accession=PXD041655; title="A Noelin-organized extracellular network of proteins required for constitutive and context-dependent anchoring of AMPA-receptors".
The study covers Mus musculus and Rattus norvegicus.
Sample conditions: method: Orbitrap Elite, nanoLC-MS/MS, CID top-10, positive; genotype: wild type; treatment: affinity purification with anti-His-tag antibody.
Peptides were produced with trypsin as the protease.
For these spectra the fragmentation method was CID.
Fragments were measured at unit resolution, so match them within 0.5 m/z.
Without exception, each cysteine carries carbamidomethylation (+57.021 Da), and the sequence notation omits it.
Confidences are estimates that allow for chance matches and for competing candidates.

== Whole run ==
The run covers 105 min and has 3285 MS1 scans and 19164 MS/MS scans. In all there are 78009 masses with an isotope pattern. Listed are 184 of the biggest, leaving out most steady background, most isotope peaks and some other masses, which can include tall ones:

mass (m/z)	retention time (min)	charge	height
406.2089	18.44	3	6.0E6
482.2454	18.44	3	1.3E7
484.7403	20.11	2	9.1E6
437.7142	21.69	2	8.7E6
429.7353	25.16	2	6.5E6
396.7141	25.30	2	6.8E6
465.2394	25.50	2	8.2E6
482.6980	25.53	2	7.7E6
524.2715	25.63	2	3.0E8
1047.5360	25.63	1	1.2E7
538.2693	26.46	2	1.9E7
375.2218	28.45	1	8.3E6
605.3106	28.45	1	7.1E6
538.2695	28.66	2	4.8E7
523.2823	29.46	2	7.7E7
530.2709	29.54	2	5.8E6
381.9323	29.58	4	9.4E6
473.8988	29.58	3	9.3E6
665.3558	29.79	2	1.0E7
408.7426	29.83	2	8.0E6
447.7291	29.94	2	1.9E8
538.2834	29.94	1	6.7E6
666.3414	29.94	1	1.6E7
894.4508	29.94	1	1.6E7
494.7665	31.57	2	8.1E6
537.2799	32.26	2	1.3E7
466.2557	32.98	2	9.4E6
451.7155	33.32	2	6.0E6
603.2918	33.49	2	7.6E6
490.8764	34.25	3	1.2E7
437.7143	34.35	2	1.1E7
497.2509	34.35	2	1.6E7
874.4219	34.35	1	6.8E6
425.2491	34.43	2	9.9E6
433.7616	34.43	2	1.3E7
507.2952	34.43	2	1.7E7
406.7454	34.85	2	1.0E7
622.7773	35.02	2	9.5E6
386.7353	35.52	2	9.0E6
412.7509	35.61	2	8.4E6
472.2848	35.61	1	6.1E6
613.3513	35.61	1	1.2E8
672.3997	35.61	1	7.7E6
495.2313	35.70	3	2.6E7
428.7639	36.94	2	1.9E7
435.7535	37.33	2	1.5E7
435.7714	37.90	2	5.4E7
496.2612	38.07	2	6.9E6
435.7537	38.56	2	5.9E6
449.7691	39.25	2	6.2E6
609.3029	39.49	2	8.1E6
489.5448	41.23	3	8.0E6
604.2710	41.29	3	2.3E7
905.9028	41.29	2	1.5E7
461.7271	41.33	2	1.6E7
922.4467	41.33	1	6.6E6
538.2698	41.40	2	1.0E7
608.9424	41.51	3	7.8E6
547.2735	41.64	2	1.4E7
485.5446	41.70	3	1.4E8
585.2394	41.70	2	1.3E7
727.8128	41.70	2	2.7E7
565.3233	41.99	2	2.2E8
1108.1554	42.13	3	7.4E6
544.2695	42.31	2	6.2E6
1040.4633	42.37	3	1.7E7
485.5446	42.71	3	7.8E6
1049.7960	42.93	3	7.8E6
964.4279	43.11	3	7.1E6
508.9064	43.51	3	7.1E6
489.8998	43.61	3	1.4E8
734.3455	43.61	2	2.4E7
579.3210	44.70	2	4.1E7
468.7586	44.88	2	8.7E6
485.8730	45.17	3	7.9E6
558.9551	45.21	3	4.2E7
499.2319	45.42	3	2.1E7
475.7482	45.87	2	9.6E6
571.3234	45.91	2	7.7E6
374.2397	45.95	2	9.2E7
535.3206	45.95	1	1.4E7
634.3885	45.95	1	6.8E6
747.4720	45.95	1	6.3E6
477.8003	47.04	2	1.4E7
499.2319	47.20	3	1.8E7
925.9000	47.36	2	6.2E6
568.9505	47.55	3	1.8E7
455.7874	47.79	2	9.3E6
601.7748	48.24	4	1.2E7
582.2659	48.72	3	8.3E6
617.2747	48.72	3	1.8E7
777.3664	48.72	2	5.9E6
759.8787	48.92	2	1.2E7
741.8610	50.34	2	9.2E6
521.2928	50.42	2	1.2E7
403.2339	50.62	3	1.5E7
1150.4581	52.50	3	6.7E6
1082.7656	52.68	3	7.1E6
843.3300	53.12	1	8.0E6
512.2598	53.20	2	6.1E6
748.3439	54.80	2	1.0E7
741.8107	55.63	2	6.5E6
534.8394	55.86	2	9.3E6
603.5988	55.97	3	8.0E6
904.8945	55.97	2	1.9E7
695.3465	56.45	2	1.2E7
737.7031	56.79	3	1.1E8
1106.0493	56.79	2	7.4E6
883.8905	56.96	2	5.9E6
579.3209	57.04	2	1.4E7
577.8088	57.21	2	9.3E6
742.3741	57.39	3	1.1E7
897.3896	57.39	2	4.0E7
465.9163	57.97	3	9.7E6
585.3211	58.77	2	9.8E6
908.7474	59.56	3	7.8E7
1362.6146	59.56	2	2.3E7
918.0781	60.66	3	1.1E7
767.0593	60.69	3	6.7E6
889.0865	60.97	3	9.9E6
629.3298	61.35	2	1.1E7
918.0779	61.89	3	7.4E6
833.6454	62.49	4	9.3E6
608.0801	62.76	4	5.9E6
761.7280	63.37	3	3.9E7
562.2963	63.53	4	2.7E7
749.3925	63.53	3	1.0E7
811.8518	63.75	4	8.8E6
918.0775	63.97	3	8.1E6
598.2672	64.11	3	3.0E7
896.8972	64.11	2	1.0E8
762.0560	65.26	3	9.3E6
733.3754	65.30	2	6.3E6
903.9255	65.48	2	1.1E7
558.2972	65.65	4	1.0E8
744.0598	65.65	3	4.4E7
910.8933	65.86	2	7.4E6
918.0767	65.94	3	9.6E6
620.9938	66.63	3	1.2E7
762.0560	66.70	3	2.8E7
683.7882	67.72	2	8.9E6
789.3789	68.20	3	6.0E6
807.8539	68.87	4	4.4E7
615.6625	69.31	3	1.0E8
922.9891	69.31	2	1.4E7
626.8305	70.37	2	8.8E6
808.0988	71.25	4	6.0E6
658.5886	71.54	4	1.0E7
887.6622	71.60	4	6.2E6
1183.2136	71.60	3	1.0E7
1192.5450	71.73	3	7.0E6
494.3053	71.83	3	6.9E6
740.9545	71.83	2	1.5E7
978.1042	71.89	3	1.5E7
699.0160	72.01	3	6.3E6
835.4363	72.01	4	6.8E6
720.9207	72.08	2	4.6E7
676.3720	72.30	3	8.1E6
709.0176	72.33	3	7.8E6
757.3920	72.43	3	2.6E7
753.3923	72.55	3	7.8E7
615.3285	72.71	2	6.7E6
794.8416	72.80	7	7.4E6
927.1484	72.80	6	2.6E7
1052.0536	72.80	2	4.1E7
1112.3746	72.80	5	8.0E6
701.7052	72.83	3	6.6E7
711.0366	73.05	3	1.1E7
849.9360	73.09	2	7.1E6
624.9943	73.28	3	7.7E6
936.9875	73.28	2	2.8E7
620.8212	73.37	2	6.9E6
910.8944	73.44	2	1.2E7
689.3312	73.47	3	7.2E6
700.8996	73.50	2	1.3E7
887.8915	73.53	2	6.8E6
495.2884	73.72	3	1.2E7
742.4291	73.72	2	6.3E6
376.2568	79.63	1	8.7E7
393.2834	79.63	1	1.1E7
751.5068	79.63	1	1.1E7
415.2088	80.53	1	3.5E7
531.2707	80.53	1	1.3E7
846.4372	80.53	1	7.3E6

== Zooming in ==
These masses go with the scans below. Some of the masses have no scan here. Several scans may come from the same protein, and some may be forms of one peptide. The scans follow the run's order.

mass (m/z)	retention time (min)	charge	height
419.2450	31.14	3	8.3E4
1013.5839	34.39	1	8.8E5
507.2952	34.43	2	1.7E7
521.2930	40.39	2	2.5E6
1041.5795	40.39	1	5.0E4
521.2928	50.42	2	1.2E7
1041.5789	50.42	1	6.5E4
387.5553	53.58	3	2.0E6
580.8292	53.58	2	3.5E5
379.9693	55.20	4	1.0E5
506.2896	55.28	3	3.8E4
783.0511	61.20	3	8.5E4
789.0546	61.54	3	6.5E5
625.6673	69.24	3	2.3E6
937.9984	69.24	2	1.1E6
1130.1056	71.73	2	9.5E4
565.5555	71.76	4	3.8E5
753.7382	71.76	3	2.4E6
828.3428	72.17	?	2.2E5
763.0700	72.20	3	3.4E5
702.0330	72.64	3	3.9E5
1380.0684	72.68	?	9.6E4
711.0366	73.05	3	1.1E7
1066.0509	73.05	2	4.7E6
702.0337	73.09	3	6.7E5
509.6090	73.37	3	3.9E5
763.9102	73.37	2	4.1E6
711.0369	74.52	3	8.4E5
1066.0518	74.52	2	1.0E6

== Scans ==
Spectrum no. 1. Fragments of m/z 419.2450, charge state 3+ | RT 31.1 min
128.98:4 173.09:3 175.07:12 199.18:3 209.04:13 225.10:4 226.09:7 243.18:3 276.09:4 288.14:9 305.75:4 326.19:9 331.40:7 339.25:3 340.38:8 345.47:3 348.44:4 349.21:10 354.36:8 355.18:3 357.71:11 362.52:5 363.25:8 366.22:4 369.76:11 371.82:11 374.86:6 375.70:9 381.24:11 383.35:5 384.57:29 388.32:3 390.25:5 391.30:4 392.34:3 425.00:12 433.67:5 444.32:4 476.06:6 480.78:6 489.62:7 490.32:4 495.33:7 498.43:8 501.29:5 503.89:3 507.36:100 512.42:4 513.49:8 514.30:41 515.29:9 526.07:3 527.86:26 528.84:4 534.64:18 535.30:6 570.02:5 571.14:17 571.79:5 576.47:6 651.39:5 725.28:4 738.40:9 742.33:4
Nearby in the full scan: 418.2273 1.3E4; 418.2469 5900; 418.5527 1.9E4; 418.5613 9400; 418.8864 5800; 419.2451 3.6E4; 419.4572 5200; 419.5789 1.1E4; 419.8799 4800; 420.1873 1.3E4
Rank 1: NKFQSHIIIR
Confidence in the match: confident, 99%
Source protein: Noelin (Olfm1, O88998)
Assigned peaks:
- 175.07: y1
- 225.10: b2-H2O
- 243.18: b2
- 288.14: y2
- 326.19: y5++
- 369.76: y6++
- 371.82: b6++
- 381.24: y9+++
- 390.25: b3
- 498.43: y8-H2O++
- 507.36: y8++
- 514.30: y4
- 515.29: y4 isotope
- 571.14: y9++
- 651.39: y5
- 738.40: y6
- 742.33: b6

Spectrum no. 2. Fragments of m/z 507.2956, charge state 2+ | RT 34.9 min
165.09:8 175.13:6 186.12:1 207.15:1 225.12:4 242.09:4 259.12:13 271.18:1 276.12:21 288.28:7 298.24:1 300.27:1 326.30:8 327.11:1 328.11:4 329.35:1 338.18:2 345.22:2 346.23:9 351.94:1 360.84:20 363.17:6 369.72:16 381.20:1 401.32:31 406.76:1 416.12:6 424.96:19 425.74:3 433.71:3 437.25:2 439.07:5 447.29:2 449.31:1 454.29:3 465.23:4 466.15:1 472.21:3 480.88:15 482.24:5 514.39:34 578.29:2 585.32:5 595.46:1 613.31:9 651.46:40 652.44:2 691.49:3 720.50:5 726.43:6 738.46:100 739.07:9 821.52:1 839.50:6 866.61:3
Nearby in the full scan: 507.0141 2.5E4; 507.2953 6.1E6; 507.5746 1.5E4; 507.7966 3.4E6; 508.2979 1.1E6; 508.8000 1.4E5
Compared with scan 1, this peptide measures about 242.14 Da lighter. The peaks in common include that scan's y1, y2, y4, y5, y5++, y6 and y6++.
Rank 1: FQSHIIIR
Confidence in the match: confident, 99%
Source protein: Noelin (Olfm1, O88998)
Assigned peaks:
- 175.13: y1
- 259.12: b2-NH3
- 276.12: b2
- 288.28: y2
- 326.30: y5++
- 345.22: b3-H2O
- 346.23: b3-NH3
- 360.84: y6-H2O++
- 363.17: b3
- 369.72: y6++
- 401.32: y3
- 424.96: y7-H2O++
- 433.71: y7++
- 472.21: a4
- 482.24: b4-H2O
- 514.39: y4
- 585.32: a5
- 613.31: b5
- 651.46: y5
- 652.44: y5 isotope
- 720.50: y6-H2O
- 726.43: b6
- 738.46: y6
- 839.50: b7
- 866.61: y7

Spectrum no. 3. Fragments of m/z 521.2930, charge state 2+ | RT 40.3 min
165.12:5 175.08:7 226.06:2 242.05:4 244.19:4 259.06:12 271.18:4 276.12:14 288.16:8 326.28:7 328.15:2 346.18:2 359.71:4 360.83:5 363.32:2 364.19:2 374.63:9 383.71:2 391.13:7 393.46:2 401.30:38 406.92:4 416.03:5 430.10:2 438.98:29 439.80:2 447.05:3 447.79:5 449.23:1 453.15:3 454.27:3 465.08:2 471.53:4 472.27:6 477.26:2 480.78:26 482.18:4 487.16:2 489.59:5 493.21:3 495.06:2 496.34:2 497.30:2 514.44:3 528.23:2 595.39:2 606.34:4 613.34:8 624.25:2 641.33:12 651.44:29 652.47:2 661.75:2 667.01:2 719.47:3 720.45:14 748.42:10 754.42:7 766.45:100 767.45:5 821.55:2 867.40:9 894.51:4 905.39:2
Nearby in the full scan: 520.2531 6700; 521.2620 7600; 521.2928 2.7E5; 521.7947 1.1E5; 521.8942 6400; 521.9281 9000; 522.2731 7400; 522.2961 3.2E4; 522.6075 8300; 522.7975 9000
Against scan 2, the neutral mass is about 27.99 Da heavier. The peaks in common include that scan's b2, y1, y2, y3, y4, y5 and y5++. Moved by the same mass: scan 2's b3 to 391.13, b5 to 641.33, b6 to 754.42, b7 to 867.40, y6 to 766.45.
Rank 1: FQS[Formyl]HIIIR
Confidence in the match: fairly confident, 90%
Source protein: Noelin (Olfm1, O88998)
Assigned peaks:
- 175.08: y1
- 259.06: b2-NH3
- 271.18: y2-NH3
- 276.12: b2
- 288.16: y2
- 326.28: y5++
- 374.63: y6-H2O++
- 383.71: y6++
- 391.13: b3
- 401.30: y3
- 438.98: y7-H2O++
- 447.79: y7++
- 497.30: y4-NH3
- 514.44: y4
- 528.23: b4
- 613.34: a5
- 641.33: b5
- 651.44: y5
- 652.47: y5 isotope
- 748.42: y6-H2O
- 754.42: b6
- 766.45: y6
- 767.45: y6 isotope
- 867.40: b7
- 894.51: y7

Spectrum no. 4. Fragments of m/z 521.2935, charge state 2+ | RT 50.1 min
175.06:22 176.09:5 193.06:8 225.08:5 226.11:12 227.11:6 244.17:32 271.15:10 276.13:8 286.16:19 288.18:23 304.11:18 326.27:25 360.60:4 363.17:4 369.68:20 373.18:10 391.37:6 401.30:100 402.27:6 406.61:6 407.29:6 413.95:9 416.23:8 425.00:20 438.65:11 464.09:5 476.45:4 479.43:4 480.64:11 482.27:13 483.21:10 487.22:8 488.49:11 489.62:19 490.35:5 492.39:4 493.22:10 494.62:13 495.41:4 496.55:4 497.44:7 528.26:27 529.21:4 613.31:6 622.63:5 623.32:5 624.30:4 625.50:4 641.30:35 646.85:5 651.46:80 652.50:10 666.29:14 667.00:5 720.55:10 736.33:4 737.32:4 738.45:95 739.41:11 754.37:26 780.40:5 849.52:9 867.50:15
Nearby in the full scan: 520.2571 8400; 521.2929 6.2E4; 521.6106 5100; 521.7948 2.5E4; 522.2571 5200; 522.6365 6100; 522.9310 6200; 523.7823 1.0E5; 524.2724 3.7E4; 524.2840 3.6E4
The same precursor as scan 3, but 10 min later. A modification may sit on another residue here, which would move the fragments between the two sites. Shared peaks include scan 3's b5, b6, b7, y1, y2, y3, y5 and y5++.
Rank 1: [Formyl]-FQSHIIIR
Confidence in the match: fairly confident, 90%
Source protein: Noelin (Olfm1, O88998)
Assigned peaks:
- 175.06: y1
- 176.09: b1
- 271.15: y2-NH3
- 276.13: a2
- 286.16: b2-H2O
- 288.18: y2
- 304.11: b2
- 326.27: y5++
- 363.17: a3
- 369.68: y6++
- 373.18: b3-H2O
- 401.30: y3
- 402.27: y3 isotope
- 528.26: b4
- 529.21: b4 isotope
- 613.31: a5
- 623.32: b5-H2O
- 641.30: b5
- 651.46: y5
- 652.50: y5 isotope
- 736.33: b6-H2O
- 738.45: y6
- 739.41: y6 isotope
- 754.37: b6
- 849.52: y7-NH3 or b7-H2O
- 867.50: b7

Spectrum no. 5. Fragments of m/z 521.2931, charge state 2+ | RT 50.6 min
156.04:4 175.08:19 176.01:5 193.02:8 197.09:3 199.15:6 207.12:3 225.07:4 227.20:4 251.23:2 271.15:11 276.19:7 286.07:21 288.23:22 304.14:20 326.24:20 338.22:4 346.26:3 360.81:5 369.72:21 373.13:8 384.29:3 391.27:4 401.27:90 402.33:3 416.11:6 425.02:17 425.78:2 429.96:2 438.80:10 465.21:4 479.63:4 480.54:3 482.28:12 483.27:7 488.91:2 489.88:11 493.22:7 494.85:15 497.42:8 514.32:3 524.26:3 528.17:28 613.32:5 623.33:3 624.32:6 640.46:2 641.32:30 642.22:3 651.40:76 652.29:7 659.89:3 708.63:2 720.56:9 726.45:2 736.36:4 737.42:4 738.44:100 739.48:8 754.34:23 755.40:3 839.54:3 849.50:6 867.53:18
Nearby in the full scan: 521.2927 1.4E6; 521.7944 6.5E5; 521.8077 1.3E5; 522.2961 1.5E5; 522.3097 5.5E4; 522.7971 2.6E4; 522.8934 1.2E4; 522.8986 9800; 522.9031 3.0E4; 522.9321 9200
The same precursor as scan 3, but 10 min later. A modification may sit on another residue here, which would move the fragments between the two sites. Shared peaks include scan 3's b6, b7, y1, y2, y3, y4, y5 and y5++.
Rank 1: [Formyl]-FQSHIIIR
Confidence in the match: fairly confident, 90%
Source protein: Noelin (Olfm1, O88998)
Assigned peaks:
- 175.08: y1
- 271.15: y2-NH3
- 276.19: a2
- 286.07: b2-H2O
- 288.23: y2
- 304.14: b2
- 326.24: y5++
- 369.72: y6++
- 373.13: b3-H2O
- 384.29: y3-NH3
- 391.27: b3
- 401.27: y3
- 402.33: y3 isotope
- 497.42: y4-NH3
- 514.32: y4
- 528.17: b4
- 613.32: a5
- 623.33: b5-H2O
- 624.32: b5-NH3
- 641.32: b5
- 642.22: b5 isotope
- 651.40: y5
- 652.29: y5 isotope
- 736.36: b6-H2O
- 738.44: y6
- 739.48: y6 isotope
- 754.34: b6
- 755.40: b6 isotope
- 867.53: b7

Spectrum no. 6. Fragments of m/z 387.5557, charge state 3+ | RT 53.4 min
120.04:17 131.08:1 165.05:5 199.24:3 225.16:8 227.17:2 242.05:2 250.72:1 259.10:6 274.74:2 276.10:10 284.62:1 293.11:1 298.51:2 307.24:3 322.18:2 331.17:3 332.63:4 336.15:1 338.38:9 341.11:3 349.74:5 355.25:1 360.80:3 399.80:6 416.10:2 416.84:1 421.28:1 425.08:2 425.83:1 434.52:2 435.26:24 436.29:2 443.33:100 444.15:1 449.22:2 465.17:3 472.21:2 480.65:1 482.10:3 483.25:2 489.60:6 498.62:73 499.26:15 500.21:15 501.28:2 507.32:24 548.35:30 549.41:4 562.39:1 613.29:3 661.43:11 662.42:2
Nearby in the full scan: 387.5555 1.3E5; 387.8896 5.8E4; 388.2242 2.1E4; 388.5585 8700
Compared with scan 2, this peptide measures about 147.07 Da heavier. The peaks in common include scan 2's b2 and b5. Shifted by that mass, divided by the ion's charge: that scan's y1 to 322.18 (y2 here), y2 to 435.26 (y3 here), y3 to 548.35 (y4 here), y4 to 661.43 (y5 here), y5++ to 399.80 (y6++ here).
Rank 1: FQSHIIIRF
Confidence in the match: confident, 99%
Source protein: Noelin (Olfm1, O88998)
Assigned peaks:
- 120.04: Imm-F
- 259.10: b2-NH3
- 276.10: b2
- 307.24: b5++
- 322.18: y2
- 331.17: y5++
- 399.80: y6++
- 435.26: y3
- 436.29: y3 isotope
- 443.33: y7++
- 498.62: b8++
- 500.21: b4
- 501.28: b4 isotope
- 507.32: y8++
- 548.35: y4
- 549.41: y4 isotope
- 613.29: b5
- 661.43: y5
- 662.42: y5 isotope

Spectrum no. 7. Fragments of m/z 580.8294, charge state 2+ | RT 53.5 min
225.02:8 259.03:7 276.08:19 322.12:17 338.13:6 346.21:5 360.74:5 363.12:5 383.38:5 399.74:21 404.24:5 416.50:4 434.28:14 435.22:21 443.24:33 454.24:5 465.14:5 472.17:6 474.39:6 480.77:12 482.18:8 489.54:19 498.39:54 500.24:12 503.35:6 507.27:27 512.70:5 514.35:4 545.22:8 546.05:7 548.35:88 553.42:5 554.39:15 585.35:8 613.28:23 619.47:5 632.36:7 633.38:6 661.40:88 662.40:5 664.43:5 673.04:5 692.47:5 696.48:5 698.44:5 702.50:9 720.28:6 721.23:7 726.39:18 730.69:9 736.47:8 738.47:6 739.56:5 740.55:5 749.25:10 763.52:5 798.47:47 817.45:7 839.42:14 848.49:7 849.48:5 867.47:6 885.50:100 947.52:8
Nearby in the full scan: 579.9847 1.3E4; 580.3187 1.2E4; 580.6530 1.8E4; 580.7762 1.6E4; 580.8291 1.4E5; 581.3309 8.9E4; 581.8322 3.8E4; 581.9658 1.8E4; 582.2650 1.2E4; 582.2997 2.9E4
Same neutral mass as scan 6, in a different charge state and at about the same time. The peaks in common include scan 6's b5, y2, y3, y4, y5, y6++, y7++ and y8++.
Rank 1: FQSHIIIRF
Confidence in the match: confident, 99%
Source protein: Noelin (Olfm1, O88998)
Assigned peaks:
- 259.03: b2-NH3
- 276.08: b2
- 322.12: y2
- 346.21: b3-NH3
- 363.12: b3
- 399.74: y6++
- 434.28: y7-H2O++
- 435.22: y3
- 443.24: y7++
- 472.17: a4
- 482.18: b4-H2O
- 498.39: b8++ or y8-H2O++
- 500.24: b4
- 507.27: y8++
- 548.35: y4
- 613.28: b5
- 661.40: y5
- 662.40: y5 isotope
- 726.39: b6
- 798.47: y6
- 839.42: b7
- 867.47: y7-H2O
- 885.50: y7

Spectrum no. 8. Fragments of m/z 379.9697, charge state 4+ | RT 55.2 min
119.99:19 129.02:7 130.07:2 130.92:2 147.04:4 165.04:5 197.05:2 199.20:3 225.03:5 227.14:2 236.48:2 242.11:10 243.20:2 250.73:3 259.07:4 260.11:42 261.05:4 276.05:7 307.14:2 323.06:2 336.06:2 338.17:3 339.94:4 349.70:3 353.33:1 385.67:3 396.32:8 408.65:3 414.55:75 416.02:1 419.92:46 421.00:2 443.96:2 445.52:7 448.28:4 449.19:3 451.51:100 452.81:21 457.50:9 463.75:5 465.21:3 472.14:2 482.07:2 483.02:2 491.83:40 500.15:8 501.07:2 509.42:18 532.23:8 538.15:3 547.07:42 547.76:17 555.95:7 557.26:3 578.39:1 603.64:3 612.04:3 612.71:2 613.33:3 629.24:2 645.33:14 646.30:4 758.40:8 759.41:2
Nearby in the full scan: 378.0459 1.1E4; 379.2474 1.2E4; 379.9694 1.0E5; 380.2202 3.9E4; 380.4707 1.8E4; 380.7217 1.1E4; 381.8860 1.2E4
Against scan 6, the neutral mass is about 356.20 Da heavier. Shared peaks include scan 6's b2, b4 and b5. Moved by the same mass, divided by the ion's charge: that scan's y5++ to 509.42 (y8++ here).
Rank 1: FQSHIIIRFDLK
Confidence in the match: confident, 99%
Source protein: Noelin (Olfm1, O88998)
Assigned peaks:
- 119.99: Imm-F
- 129.02: y1-H2O
- 147.04: y1
- 242.11: y2-H2O
- 260.11: y2
- 276.05: b2
- 396.32: y6++
- 414.55: y10+++
- 419.92: b10+++ or b7++
- 452.81: y7++
- 457.50: y11+++ or b11+++
- 500.15: b4
- 501.07: b4 isotope
- 509.42: y8++
- 613.33: b5
- 629.24: b10++

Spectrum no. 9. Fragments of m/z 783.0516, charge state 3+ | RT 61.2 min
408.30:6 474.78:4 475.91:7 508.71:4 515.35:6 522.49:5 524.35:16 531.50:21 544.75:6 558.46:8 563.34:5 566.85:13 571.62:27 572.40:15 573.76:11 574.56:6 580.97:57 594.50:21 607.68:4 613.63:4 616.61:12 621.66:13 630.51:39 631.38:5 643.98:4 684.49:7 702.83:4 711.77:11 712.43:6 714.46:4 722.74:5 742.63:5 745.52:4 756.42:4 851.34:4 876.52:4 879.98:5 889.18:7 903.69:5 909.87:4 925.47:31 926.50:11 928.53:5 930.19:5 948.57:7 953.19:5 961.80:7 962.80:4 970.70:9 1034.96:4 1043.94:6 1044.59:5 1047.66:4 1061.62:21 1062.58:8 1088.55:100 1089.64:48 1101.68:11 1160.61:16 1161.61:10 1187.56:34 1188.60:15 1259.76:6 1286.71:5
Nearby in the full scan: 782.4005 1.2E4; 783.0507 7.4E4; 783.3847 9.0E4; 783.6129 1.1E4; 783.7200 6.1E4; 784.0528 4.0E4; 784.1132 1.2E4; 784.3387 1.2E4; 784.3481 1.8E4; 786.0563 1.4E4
Rank 1: LPHPWSGTGQVVYN[Ammonia-loss]GSIYFNK
Confidence in the match: leaning, 70%
Source protein: Noelin (Olfm1, O88998), if the peptide is right
Assigned peaks:
- 408.30: y3
- 531.50: b10++
- 544.75: y9++
- 580.97: b11++
- 594.50: y10++
- 630.51: b12++
- 643.98: y11++
- 684.49: y5
- 711.77: b13++
- 876.52: b8
- 889.18: b17++
- 925.47: y8
- 926.50: y8 isotope
- 970.70: b18++
- 1043.94: b19++
- 1061.62: b10
- 1062.58: b10 isotope
- 1088.55: y9
- 1089.64: y9 isotope
- 1160.61: b11
- 1161.61: b11 isotope
- 1187.56: y10
- 1188.60: y10 isotope
- 1259.76: b12
- 1286.71: y11

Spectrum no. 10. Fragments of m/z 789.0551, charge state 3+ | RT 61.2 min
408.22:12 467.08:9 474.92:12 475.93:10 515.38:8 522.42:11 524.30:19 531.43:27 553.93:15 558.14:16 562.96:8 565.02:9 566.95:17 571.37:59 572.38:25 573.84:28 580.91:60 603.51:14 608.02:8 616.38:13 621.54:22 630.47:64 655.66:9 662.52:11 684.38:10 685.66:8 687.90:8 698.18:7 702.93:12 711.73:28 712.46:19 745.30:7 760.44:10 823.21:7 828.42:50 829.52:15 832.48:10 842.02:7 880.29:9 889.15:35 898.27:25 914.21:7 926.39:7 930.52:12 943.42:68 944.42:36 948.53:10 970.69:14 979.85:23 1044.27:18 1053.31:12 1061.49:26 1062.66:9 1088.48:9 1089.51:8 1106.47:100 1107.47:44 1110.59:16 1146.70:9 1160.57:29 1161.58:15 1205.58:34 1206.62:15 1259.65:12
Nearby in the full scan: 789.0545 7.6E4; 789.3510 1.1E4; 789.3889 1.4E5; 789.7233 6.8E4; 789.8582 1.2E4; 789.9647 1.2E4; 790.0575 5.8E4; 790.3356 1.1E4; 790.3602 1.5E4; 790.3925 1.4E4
Rank 1: LPHPWSGTGQVVYN[Deamidated]GSIYFNK
Confidence in the match: fairly confident, 95%
Source protein: Noelin (Olfm1, O88998)
Assigned peaks:
- 408.22: y3
- 522.42: b10-H2O++
- 531.43: b10++
- 553.93: y9++
- 571.37: y4
- 572.38: y4 isotope
- 580.91: b11++
- 603.51: y10++
- 621.54: b12-H2O++
- 630.47: b12++
- 684.38: y5
- 702.93: b13-H2O++
- 711.73: b13++
- 745.30: y13++
- 760.44: b14-H2O++
- 828.42: y7
- 829.52: y7 isotope
- 832.48: b16-H2O++
- 889.15: b17-H2O++
- 898.27: b17++
- 926.39: y8-NH3
- 943.42: y8
- 944.42: y8 isotope
- 970.69: b18-H2O++
- 1053.31: b19++
- 1061.49: b10
- 1062.66: b10 isotope
- 1088.48: y9-H2O
- 1106.47: y9
- 1107.47: y9 isotope
- 1160.57: b11
- 1161.58: b11 isotope
- 1205.58: y10
- 1206.62: y10 isotope
- 1259.65: b12

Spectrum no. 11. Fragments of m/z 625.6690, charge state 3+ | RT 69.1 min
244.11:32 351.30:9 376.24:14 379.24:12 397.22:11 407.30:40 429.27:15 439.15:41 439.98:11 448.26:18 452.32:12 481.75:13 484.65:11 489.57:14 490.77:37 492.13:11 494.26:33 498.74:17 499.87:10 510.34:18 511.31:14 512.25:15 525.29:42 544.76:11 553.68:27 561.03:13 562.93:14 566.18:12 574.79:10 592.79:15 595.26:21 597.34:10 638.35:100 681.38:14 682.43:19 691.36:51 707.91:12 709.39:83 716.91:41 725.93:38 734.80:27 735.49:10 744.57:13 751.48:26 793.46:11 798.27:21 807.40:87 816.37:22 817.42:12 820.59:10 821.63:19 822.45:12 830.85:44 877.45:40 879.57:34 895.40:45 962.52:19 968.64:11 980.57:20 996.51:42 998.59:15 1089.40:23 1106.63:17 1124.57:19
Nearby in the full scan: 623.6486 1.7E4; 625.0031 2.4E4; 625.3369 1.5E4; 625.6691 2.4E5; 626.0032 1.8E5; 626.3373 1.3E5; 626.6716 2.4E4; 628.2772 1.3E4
Rank 1: PVSLQILQTWNTSYPK
Confidence in the match: confident, 99%
Source protein: Noelin (Olfm1, O88998)
Assigned peaks:
- 244.11: y2
- 379.24: b4-H2O
- 397.22: b4
- 407.30: y3
- 448.26: y7++
- 481.75: b9-H2O++
- 490.77: b9++
- 494.26: y4
- 498.74: y8++
- 525.29: b5
- 562.93: y9++
- 574.79: b10-H2O++
- 595.26: y5
- 638.35: b6
- 682.43: b12-H2O++
- 691.36: b12++
- 709.39: y6
- 725.93: b13-H2O++
- 734.80: b13++
- 751.48: b7
- 807.40: b14-H2O++
- 816.37: b14++
- 877.45: y7-H2O
- 879.57: b8
- 895.40: y7
- 962.52: b9-H2O
- 980.57: b9
- 996.51: y8
- 1124.57: y9

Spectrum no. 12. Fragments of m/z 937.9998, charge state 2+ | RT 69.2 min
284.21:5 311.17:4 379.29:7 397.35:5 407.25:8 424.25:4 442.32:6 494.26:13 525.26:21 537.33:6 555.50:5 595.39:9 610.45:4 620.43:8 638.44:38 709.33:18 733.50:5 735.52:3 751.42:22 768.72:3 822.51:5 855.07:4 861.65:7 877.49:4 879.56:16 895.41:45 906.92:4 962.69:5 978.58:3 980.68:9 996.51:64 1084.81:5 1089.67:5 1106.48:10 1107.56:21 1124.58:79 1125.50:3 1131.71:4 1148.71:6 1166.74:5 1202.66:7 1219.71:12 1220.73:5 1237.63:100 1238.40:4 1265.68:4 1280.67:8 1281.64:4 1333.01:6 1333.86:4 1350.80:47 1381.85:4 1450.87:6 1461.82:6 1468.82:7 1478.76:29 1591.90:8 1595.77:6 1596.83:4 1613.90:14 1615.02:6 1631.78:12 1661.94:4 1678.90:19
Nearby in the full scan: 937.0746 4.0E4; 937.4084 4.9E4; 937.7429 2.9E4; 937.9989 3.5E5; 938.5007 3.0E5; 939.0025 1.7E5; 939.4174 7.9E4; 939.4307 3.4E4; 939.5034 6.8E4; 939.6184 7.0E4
Same neutral mass as scan 11, at another charge and at about the same time. Shared peaks include that scan's b9, y3, y4, y5, y6, y7, y8 and y9.
Rank 1: PVSLQILQTWNTSYPK
Confidence in the match: confident, 99%
Source protein: Noelin (Olfm1, O88998)
Assigned peaks:
- 284.21: b3
- 379.29: b4-H2O
- 397.35: b4
- 407.25: y3
- 494.26: y4
- 525.26: b5
- 595.39: y5
- 610.45: a6
- 620.43: b6-H2O
- 638.44: b6
- 709.33: y6
- 733.50: b7-H2O
- 751.42: b7
- 861.65: b8-H2O
- 877.49: y7-H2O
- 879.56: b8
- 895.41: y7
- 962.69: b9-H2O
- 978.58: y8-H2O
- 980.68: b9
- 996.51: y8
- 1106.48: y9-H2O
- 1107.56: y9-NH3
- 1124.58: y9
- 1125.50: y9 isotope
- 1148.71: b10-H2O
- 1166.74: b10
- 1219.71: y10-H2O
- 1220.73: y10-H2O isotope
- 1237.63: y10
- 1280.67: b11
- 1281.64: b11 isotope
- 1350.80: y11
- 1381.85: b12
- 1450.87: b13-H2O
- 1461.82: y12-NH3
- 1468.82: b13
- 1478.76: y12
- 1591.90: y13
- 1613.90: b14-H2O
- 1615.02: b14-H2O isotope
- 1631.78: b14
- 1661.94: y14-NH3
- 1678.90: y14

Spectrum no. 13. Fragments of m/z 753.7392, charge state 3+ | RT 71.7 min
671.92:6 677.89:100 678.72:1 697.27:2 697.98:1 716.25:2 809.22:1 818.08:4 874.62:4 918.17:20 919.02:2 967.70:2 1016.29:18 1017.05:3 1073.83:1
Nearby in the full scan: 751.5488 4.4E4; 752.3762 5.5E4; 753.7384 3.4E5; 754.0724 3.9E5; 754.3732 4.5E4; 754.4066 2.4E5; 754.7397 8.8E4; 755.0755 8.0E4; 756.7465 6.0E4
Rank 1: LDPVSLQILQTWNTSYPKR
Confidence in the match: fairly confident, 90%
Source protein: Noelin (Olfm1, O88998)
Assigned peaks:
- 677.89: y17+++
- 818.08: y13++
- 874.62: y14++
- 918.17: y15++
- 967.70: y16++
- 1016.29: y17++

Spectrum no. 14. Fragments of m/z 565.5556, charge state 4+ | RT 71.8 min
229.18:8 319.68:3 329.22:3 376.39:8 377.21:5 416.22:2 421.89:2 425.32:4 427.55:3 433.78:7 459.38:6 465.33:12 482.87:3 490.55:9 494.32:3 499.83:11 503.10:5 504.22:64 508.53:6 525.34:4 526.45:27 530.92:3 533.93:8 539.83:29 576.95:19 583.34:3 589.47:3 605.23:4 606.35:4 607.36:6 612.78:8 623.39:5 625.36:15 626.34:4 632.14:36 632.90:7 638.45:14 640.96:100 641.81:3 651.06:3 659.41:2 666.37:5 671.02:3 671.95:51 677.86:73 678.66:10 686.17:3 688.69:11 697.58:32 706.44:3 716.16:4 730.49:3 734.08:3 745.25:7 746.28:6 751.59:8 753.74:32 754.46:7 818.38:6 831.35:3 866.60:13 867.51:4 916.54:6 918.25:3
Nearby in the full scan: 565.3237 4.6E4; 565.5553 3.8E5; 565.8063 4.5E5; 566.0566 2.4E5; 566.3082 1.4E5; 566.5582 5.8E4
Rank 1: LDPVSLQILQTWNTSYPKR
Confidence in the match: confident, 99%
Source protein: Noelin (Olfm1, O88998)
Assigned peaks:
- 229.18: b2
- 376.39: y6++
- 425.32: b4
- 465.33: y11+++
- 490.55: b9++
- 494.32: b5-H2O
- 526.45: y8++
- 539.83: y13-H2O+++
- 576.95: y9++
- 625.36: b6
- 626.34: b6 isotope
- 640.96: y10++
- 677.86: y17+++
- 697.58: y11++
- 751.59: y6
- 753.74: b7 or y12++
- 866.60: b8
- 867.51: b8 isotope
- 918.25: y15++

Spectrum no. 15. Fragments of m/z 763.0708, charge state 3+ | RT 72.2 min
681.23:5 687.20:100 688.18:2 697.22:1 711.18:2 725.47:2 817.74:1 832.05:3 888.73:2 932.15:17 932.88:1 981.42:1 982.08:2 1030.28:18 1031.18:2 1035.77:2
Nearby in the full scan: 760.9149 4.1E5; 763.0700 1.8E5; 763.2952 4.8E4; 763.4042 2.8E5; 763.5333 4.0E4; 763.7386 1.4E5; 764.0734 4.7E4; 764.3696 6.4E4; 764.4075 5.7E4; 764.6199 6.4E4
Rank 1: LDPVSLQILQTWNTS[Formyl]YPKR
Confidence in the match: doubtful, 15%
Could also be: LDPVSLQILQTWNT[Formyl]SYPKR (doubtful, 10%); LDPVSLQILQT[Formyl]WNTSYPKR (doubtful, 10%); LDPVS[Formyl]LQILQTWNTSYPKR (doubtful, 5%)
Source protein: Noelin (Olfm1, O88998), if the peptide is right
Assigned peaks (top candidate):
- 681.23: y17-H2O+++
- 687.20: y17+++
- 832.05: y13++
- 932.15: y15++
- 1030.28: y17++

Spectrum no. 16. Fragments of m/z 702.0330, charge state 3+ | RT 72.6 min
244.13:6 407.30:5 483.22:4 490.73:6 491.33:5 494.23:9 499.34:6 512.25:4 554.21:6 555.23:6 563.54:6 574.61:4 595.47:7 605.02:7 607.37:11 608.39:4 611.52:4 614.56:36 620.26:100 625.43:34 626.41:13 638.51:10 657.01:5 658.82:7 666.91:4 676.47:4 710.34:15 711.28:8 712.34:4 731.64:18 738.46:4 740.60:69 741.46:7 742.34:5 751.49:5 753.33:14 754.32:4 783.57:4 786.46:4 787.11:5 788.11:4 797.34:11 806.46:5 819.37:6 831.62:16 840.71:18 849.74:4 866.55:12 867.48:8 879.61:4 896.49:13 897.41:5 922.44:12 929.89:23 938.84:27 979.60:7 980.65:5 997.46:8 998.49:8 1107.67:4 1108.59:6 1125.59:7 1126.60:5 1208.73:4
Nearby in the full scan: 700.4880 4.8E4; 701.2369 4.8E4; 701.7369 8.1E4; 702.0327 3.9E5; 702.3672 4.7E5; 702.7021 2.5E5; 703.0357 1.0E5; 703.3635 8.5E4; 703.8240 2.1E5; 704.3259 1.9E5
Against scan 14, the neutral mass is about 155.12 Da lighter. Shared peaks include scan 14's b6 and b8. Moved by the same mass, divided by the ion's charge: scan 14's y9++ to 499.34 (y8++ here), y11++ to 620.26 (y10++ here).
Rank 1: LDPVSLQILQTWN[Deamidated]TSYPK
Confidence in the match: confident, 98%
Source protein: Noelin (Olfm1, O88998)
Assigned peaks:
- 244.13: y2
- 494.23: y4
- 499.34: y8++
- 512.25: b5
- 595.47: y5
- 605.02: b11++
- 607.37: b6-H2O
- 608.39: b6-H2O isotope
- 620.26: y10++
- 625.43: b6
- 626.41: b6 isotope
- 676.47: y11++
- 710.34: y6
- 711.28: y6 isotope
- 740.60: y12++
- 753.33: b7
- 754.32: b7 isotope
- 831.62: y14-H2O++
- 840.71: y14++ or b15-H2O++
- 866.55: b8
- 867.48: b8 isotope
- 896.49: y7
- 897.41: y7 isotope
- 922.44: b16-H2O++ or b16-NH3++
- 938.84: y16++
- 997.46: y8
- 1107.67: b10
- 1125.59: y9
- 1126.60: y9 isotope
- 1208.73: b11

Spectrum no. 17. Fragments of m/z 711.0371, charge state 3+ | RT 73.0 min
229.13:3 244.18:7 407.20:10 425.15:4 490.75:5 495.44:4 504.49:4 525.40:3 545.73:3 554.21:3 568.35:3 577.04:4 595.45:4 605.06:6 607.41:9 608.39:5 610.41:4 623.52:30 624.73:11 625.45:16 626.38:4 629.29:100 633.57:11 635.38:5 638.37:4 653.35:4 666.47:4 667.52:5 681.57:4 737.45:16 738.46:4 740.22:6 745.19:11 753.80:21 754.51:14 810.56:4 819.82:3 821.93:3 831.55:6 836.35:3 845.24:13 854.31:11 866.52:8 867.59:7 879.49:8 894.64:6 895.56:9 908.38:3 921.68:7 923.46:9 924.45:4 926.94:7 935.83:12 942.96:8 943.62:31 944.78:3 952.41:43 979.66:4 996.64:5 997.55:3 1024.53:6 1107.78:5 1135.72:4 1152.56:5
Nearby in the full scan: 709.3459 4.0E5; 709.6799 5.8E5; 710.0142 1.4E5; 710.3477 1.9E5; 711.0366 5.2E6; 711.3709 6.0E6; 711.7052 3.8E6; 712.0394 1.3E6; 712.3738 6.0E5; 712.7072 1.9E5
Relative to scan 16, the neutral mass is about 27.01 Da heavier. Recurring here: that scan's b6, b8, b10, b11++ and y2. Shifted by that mass, divided by the ion's charge: that scan's y6 to 737.45, y7 to 923.46, y8 to 1024.53, y9 to 1152.56, y10++ to 633.57.
Rank 1: LDPVSLQILQTWNTS[Formyl]YPK
Confidence in the match: tentative, 50%
Could also be: LDPVSLQILQTWNT[Formyl]SYPK (tentative, 40%)
Source protein: Noelin (Olfm1, O88998)
Assigned peaks (top candidate):
- 229.13: b2
- 244.18: y2
- 407.20: y3
- 577.04: y9++
- 605.06: b11++
- 607.41: b6-H2O
- 623.52: y5
- 625.45: b6
- 626.38: b6 isotope
- 633.57: y10++
- 737.45: y6
- 738.46: y6 isotope
- 753.80: y12++
- 810.56: y13++
- 845.24: y14-H2O++
- 854.31: y14++ or b15-H2O++
- 866.52: b8
- 923.46: y7
- 924.45: y7 isotope
- 935.83: b16-H2O++
- 952.41: y16++
- 979.66: b9
- 1024.53: y8
- 1107.78: b10
- 1152.56: y9

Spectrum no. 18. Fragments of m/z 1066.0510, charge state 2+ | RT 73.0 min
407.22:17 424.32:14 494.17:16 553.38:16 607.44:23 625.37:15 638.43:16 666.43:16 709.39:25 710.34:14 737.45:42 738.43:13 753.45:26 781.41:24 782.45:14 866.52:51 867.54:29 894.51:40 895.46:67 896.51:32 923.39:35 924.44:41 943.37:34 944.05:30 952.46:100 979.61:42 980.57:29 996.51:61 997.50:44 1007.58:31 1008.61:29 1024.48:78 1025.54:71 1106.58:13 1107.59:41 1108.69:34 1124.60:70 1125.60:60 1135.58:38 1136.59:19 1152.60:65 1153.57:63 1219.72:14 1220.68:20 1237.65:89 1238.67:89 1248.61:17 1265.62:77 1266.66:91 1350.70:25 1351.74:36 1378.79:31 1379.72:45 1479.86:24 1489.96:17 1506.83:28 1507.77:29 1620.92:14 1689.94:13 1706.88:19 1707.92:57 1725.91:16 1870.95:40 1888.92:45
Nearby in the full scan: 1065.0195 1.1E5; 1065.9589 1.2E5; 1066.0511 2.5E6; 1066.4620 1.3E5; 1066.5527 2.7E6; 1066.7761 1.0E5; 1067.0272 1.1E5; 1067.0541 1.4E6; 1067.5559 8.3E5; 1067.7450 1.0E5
Compared with scan 16, the neutral mass is about 27.01 Da heavier. The peaks in common include that scan's b6, b7, b8 and b10. Moved by the same mass: scan 16's y8 to 1024.48, y9 to 1152.60.
Rank 1: LDPVSLQILQT[Formyl]WNTSYPK
Confidence in the match: leaning, 65%
Could also be: LDPVSLQILQTWNT[Formyl]SYPK (doubtful, 15%)
Source protein: Noelin (Olfm1, O88998), if the peptide is right
Assigned peaks (top candidate):
- 407.22: y3 or b4-H2O
- 494.17: y4 or b5-H2O
- 607.44: b6-H2O
- 625.37: b6
- 709.39: y6
- 710.34: y6 isotope
- 753.45: b7
- 866.52: b8
- 867.54: b8 isotope
- 895.46: y7
- 896.51: y7 isotope
- 979.61: b9
- 980.57: b9 isotope
- 1024.48: y8
- 1107.59: b10
- 1108.69: b10 isotope
- 1152.60: y9
- 1219.72: b11-NH3
- 1248.61: y10-NH3
- 1265.62: y10
- 1378.79: y11
- 1506.83: y12
- 1507.77: y12 isotope
- 1620.92: b14-NH3
- 1689.94: y14-NH3
- 1706.88: y14
- 1707.92: b15-NH3
- 1870.95: b16-NH3

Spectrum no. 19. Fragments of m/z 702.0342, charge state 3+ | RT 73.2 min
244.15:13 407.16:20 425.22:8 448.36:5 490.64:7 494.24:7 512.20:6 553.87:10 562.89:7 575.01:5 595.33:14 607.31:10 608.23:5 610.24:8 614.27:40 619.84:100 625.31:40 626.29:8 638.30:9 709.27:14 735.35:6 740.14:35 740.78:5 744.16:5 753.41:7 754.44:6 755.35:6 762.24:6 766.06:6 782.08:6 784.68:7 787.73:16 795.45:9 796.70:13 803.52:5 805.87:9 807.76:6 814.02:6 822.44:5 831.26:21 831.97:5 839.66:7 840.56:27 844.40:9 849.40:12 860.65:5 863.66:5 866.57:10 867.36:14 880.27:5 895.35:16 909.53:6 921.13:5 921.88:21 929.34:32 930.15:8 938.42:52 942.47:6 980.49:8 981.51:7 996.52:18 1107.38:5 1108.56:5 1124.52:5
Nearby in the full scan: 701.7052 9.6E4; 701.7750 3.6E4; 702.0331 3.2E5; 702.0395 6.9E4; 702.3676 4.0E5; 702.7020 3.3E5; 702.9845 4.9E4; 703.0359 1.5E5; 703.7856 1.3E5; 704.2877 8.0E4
The same precursor as scan 16. A modification may sit on another residue here, which would move the fragments between the two sites. The peaks in common include that scan's b5, b6, y2, y5, y12++ and y16++.
Rank 1: LDPVSLQ[Deamidated]ILQTWNTSYPK
Confidence in the match: leaning, 70%
Could also be: LDPVSLQILQ[Deamidated]TWNTSYPK (doubtful, 10%)
Source protein: Noelin (Olfm1, O88998), if the peptide is right
Assigned peaks (top candidate):
- 244.15: y2
- 407.16: y3
- 425.22: b4
- 448.36: y7++
- 512.20: b5
- 553.87: y9-H2O++
- 562.89: y9++
- 595.33: y5
- 607.31: b6-H2O
- 625.31: b6
- 626.29: b6 isotope
- 709.27: y6
- 740.14: y12++
- 796.70: y13++ or b14-H2O++
- 805.87: b14++
- 840.56: y14++ or b15-H2O++
- 849.40: b15++ or b8-H2O
- 867.36: b8
- 895.35: y7
- 921.88: b16-H2O++
- 938.42: y16++
- 980.49: b9
- 996.52: y8
- 1108.56: b10
- 1124.52: y9

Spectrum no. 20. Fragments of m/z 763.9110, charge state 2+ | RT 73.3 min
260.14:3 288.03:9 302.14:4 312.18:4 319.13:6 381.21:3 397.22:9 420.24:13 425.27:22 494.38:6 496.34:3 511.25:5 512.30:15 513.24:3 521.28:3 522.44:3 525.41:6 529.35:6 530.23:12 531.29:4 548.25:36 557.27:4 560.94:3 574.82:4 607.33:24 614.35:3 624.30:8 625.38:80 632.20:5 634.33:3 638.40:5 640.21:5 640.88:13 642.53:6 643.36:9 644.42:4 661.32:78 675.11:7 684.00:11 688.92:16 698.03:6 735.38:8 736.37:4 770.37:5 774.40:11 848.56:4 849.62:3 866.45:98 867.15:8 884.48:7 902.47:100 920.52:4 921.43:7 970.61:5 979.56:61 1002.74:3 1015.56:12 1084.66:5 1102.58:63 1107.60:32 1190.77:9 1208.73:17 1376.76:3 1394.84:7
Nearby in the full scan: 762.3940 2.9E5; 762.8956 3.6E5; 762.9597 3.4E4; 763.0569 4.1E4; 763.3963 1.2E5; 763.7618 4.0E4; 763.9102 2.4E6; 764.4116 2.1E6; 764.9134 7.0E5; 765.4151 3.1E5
Against scan 14, this peptide measures about 732.39 Da lighter. Shared peaks include scan 14's b4, b6 and b8.
Rank 1: LDPVSLQILQTWN
Confidence in the match: confident, 99%
Source protein: Noelin (Olfm1, O88998)
Assigned peaks:
- 302.14: y2-NH3
- 319.13: y2
- 397.22: a4
- 420.24: y3
- 425.27: b4
- 494.38: b5-H2O
- 512.30: b5
- 513.24: b5 isotope
- 530.23: y4-H2O
- 548.25: y4
- 607.33: b6-H2O
- 625.38: b6
- 643.36: y5-H2O
- 644.42: y5-H2O isotope
- 661.32: y5
- 735.38: b7-H2O
- 774.40: y6
- 848.56: b8-H2O
- 866.45: b8
- 884.48: y7-H2O
- 902.47: y7
- 979.56: b9
- 1015.56: y8
- 1084.66: y9-H2O
- 1102.58: y9
- 1107.60: b10
- 1190.77: b11-H2O
- 1208.73: b11
- 1376.76: b12-H2O
- 1394.84: b12

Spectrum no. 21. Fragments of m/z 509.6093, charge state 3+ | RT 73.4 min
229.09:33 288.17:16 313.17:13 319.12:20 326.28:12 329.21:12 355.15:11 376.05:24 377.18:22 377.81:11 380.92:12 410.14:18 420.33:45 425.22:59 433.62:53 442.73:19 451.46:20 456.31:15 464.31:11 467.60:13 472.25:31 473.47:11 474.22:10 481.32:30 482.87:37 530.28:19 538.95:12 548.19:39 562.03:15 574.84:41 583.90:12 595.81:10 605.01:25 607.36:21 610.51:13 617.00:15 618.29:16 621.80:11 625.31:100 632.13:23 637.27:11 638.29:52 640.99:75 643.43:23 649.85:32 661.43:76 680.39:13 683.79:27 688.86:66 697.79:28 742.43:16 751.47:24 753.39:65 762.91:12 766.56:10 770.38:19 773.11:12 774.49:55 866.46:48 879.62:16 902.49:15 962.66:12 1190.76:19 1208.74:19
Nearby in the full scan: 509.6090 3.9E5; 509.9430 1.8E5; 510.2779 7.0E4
The same neutral mass as scan 20, in a different charge state and at about the same time. Recurring here: that scan's b8, b11, y2, y3, y4, y5, y6 and y7.
Rank 1: LDPVSLQILQTWN
Confidence in the match: confident, 99%
Source protein: Noelin (Olfm1, O88998)
Assigned peaks:
- 229.09: b2
- 313.17: b6++
- 319.12: y2
- 326.28: b3
- 420.33: y3
- 425.22: b4
- 433.62: b8++
- 481.32: b9-H2O++
- 548.19: y4
- 595.81: b11-H2O++
- 605.01: b11++
- 607.36: b6-H2O
- 625.31: b6
- 661.43: y5
- 688.86: b12-H2O++
- 697.79: b12++
- 753.39: b7
- 774.49: y6
- 866.46: b8
- 902.49: y7
- 1208.74: b11

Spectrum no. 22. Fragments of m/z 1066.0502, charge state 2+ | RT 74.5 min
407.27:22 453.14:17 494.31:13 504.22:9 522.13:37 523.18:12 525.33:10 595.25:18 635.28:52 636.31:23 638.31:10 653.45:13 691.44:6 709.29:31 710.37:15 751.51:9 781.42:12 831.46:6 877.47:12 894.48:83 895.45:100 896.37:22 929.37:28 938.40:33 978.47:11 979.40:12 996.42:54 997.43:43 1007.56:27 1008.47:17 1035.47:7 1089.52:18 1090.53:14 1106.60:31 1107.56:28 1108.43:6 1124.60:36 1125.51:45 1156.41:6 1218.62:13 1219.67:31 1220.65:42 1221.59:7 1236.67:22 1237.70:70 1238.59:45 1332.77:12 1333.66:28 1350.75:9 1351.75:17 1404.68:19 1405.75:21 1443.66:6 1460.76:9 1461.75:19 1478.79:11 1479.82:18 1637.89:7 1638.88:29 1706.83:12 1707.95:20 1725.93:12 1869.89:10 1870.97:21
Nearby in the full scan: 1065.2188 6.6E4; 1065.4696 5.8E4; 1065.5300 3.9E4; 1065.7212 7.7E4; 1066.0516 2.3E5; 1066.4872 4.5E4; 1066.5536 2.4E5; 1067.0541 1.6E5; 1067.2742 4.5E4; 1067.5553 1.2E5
Compared with scan 16, the neutral mass is about 27.01 Da heavier. Shared peaks include scan 16's y4, y5 and y16++.
Rank 1: [Formyl]-LDPVSLQILQTWNTSYPK
Confidence in the match: fairly confident, 85%
Source protein: Noelin (Olfm1, O88998)
Assigned peaks:
- 407.27: y3
- 453.14: b4
- 494.31: y4
- 522.13: b5-H2O
- 523.18: b5-H2O isotope
- 595.25: y5
- 635.28: b6-H2O
- 636.31: b6-H2O isotope
- 653.45: b6
- 691.44: y6-H2O
- 709.29: y6
- 710.37: y6 isotope
- 781.42: b7
- 877.47: b8-NH3
- 894.48: b8
- 895.45: y7
- 896.37: y7 isotope
- 938.40: y16++
- 978.47: y8-H2O
- 979.40: y8-NH3
- 996.42: y8
- 997.43: y8 isotope
- 1007.56: b9
- 1008.47: b9 isotope
- 1124.60: y9
- 1218.62: b11-H2O
- 1236.67: b11
- 1237.70: y10
- 1238.59: y10 isotope
- 1332.77: y11-H2O
- 1333.66: y11-NH3
- 1350.75: y11
- 1404.68: b12-H2O
- 1405.75: b12-NH3
- 1460.76: y12-H2O
- 1461.75: y12-NH3
- 1478.79: y12
- 1637.89: b14
- 1706.83: b15-H2O
- 1707.95: b15-NH3
- 1869.89: b16-H2O
- 1870.97: b16-NH3

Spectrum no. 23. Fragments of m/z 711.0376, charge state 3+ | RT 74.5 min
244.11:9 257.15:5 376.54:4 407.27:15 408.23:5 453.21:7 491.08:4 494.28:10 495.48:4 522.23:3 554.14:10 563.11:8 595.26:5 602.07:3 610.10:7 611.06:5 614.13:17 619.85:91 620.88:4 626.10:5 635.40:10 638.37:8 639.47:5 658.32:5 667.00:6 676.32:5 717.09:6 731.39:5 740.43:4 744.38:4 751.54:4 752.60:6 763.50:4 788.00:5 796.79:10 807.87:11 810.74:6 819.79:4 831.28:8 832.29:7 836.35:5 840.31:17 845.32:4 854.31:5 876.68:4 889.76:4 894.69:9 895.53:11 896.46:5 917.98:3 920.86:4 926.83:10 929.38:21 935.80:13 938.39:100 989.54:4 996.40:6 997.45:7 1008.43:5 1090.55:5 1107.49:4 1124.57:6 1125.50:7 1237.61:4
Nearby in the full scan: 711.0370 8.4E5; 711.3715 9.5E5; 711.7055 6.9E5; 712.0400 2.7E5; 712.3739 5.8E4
Same neutral mass as scan 22, in a different charge state and at about the same time. Shared peaks include that scan's y3, y4, y5, y7, y8, y9, y10 and y16++.
Rank 1: [Formyl]-LDPVSLQILQTWNTSYPK
Confidence in the match: fairly confident, 85%
Source protein: Noelin (Olfm1, O88998)
Assigned peaks:
- 244.11: y2
- 257.15: b2
- 407.27: y3
- 408.23: y3 isotope
- 453.21: b4
- 494.28: y4
- 522.23: b5-H2O
- 554.14: y9-H2O++ or y9-NH3++
- 595.26: y5
- 635.40: b6-H2O
- 763.50: b7-H2O
- 796.79: y13++
- 831.28: y14-H2O++ or y14-NH3++
- 840.31: y14++
- 889.76: y15++
- 894.69: b8
- 895.53: y7
- 896.46: y7 isotope
- 929.38: y16-H2O++ or y16-NH3++
- 935.80: b16-H2O++
- 938.39: y16++
- 996.40: y8
- 1124.57: y9
- 1237.61: y10

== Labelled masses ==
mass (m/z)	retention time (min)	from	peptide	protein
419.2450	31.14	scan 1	NKFQSHIIIR	Olfm1
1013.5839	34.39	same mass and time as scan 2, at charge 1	FQSHIIIR	Olfm1
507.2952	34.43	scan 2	FQSHIIIR	Olfm1
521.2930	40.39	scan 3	FQS[Formyl]HIIIR	Olfm1
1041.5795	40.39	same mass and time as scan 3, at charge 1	FQS[Formyl]HIIIR	Olfm1
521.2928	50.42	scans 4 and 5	[Formyl]-FQSHIIIR	Olfm1
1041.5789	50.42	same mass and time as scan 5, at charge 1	[Formyl]-FQSHIIIR	Olfm1
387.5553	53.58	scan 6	FQSHIIIRF	Olfm1
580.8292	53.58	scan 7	FQSHIIIRF	Olfm1
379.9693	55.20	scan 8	FQSHIIIRFDLK	Olfm1
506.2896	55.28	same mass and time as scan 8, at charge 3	FQSHIIIRFDLK	Olfm1
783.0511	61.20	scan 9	LPHPWSGTGQVVYN[Ammonia-loss]GSIYFNK (uncertain)	Olfm1, if the peptide is right
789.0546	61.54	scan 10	LPHPWSGTGQVVYN[Deamidated]GSIYFNK	Olfm1
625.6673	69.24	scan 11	PVSLQILQTWNTSYPK	Olfm1
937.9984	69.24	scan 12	PVSLQILQTWNTSYPK	Olfm1
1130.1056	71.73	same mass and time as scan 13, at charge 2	LDPVSLQILQTWNTSYPKR	Olfm1
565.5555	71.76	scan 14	LDPVSLQILQTWNTSYPKR	Olfm1
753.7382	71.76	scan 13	LDPVSLQILQTWNTSYPKR	Olfm1
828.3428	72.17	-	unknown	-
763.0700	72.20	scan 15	LDPVSLQILQTWNTS[Formyl]YPKR (only a guess)	Olfm1, if the peptide is right
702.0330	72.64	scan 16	LDPVSLQILQTWN[Deamidated]TSYPK	Olfm1
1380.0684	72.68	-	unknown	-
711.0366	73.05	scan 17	LDPVSLQILQTWNTS[Formyl]YPK (site uncertain)	Olfm1
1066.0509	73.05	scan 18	LDPVSLQILQT[Formyl]WNTSYPK (uncertain)	Olfm1, if the peptide is right
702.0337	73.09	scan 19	LDPVSLQ[Deamidated]ILQTWNTSYPK (uncertain)	Olfm1, if the peptide is right
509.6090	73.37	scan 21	LDPVSLQILQTWN	Olfm1
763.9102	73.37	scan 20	LDPVSLQILQTWN	Olfm1
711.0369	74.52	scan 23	[Formyl]-LDPVSLQILQTWNTSYPK	Olfm1
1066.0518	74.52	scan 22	[Formyl]-LDPVSLQILQTWNTSYPK	Olfm1

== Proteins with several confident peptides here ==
- Scans 1, 2, 3, 4, 5, 6, 7, 8, 10, 11, 12, 13, 14, 16, 17, 20, 21, 22 and 23: 9 peptides of Noelin (Olfm1, O88998). These scans cover residues 294-326 and 382-400 of its 485 residues. Scans 9, 15, 18 and 19 may belong here too.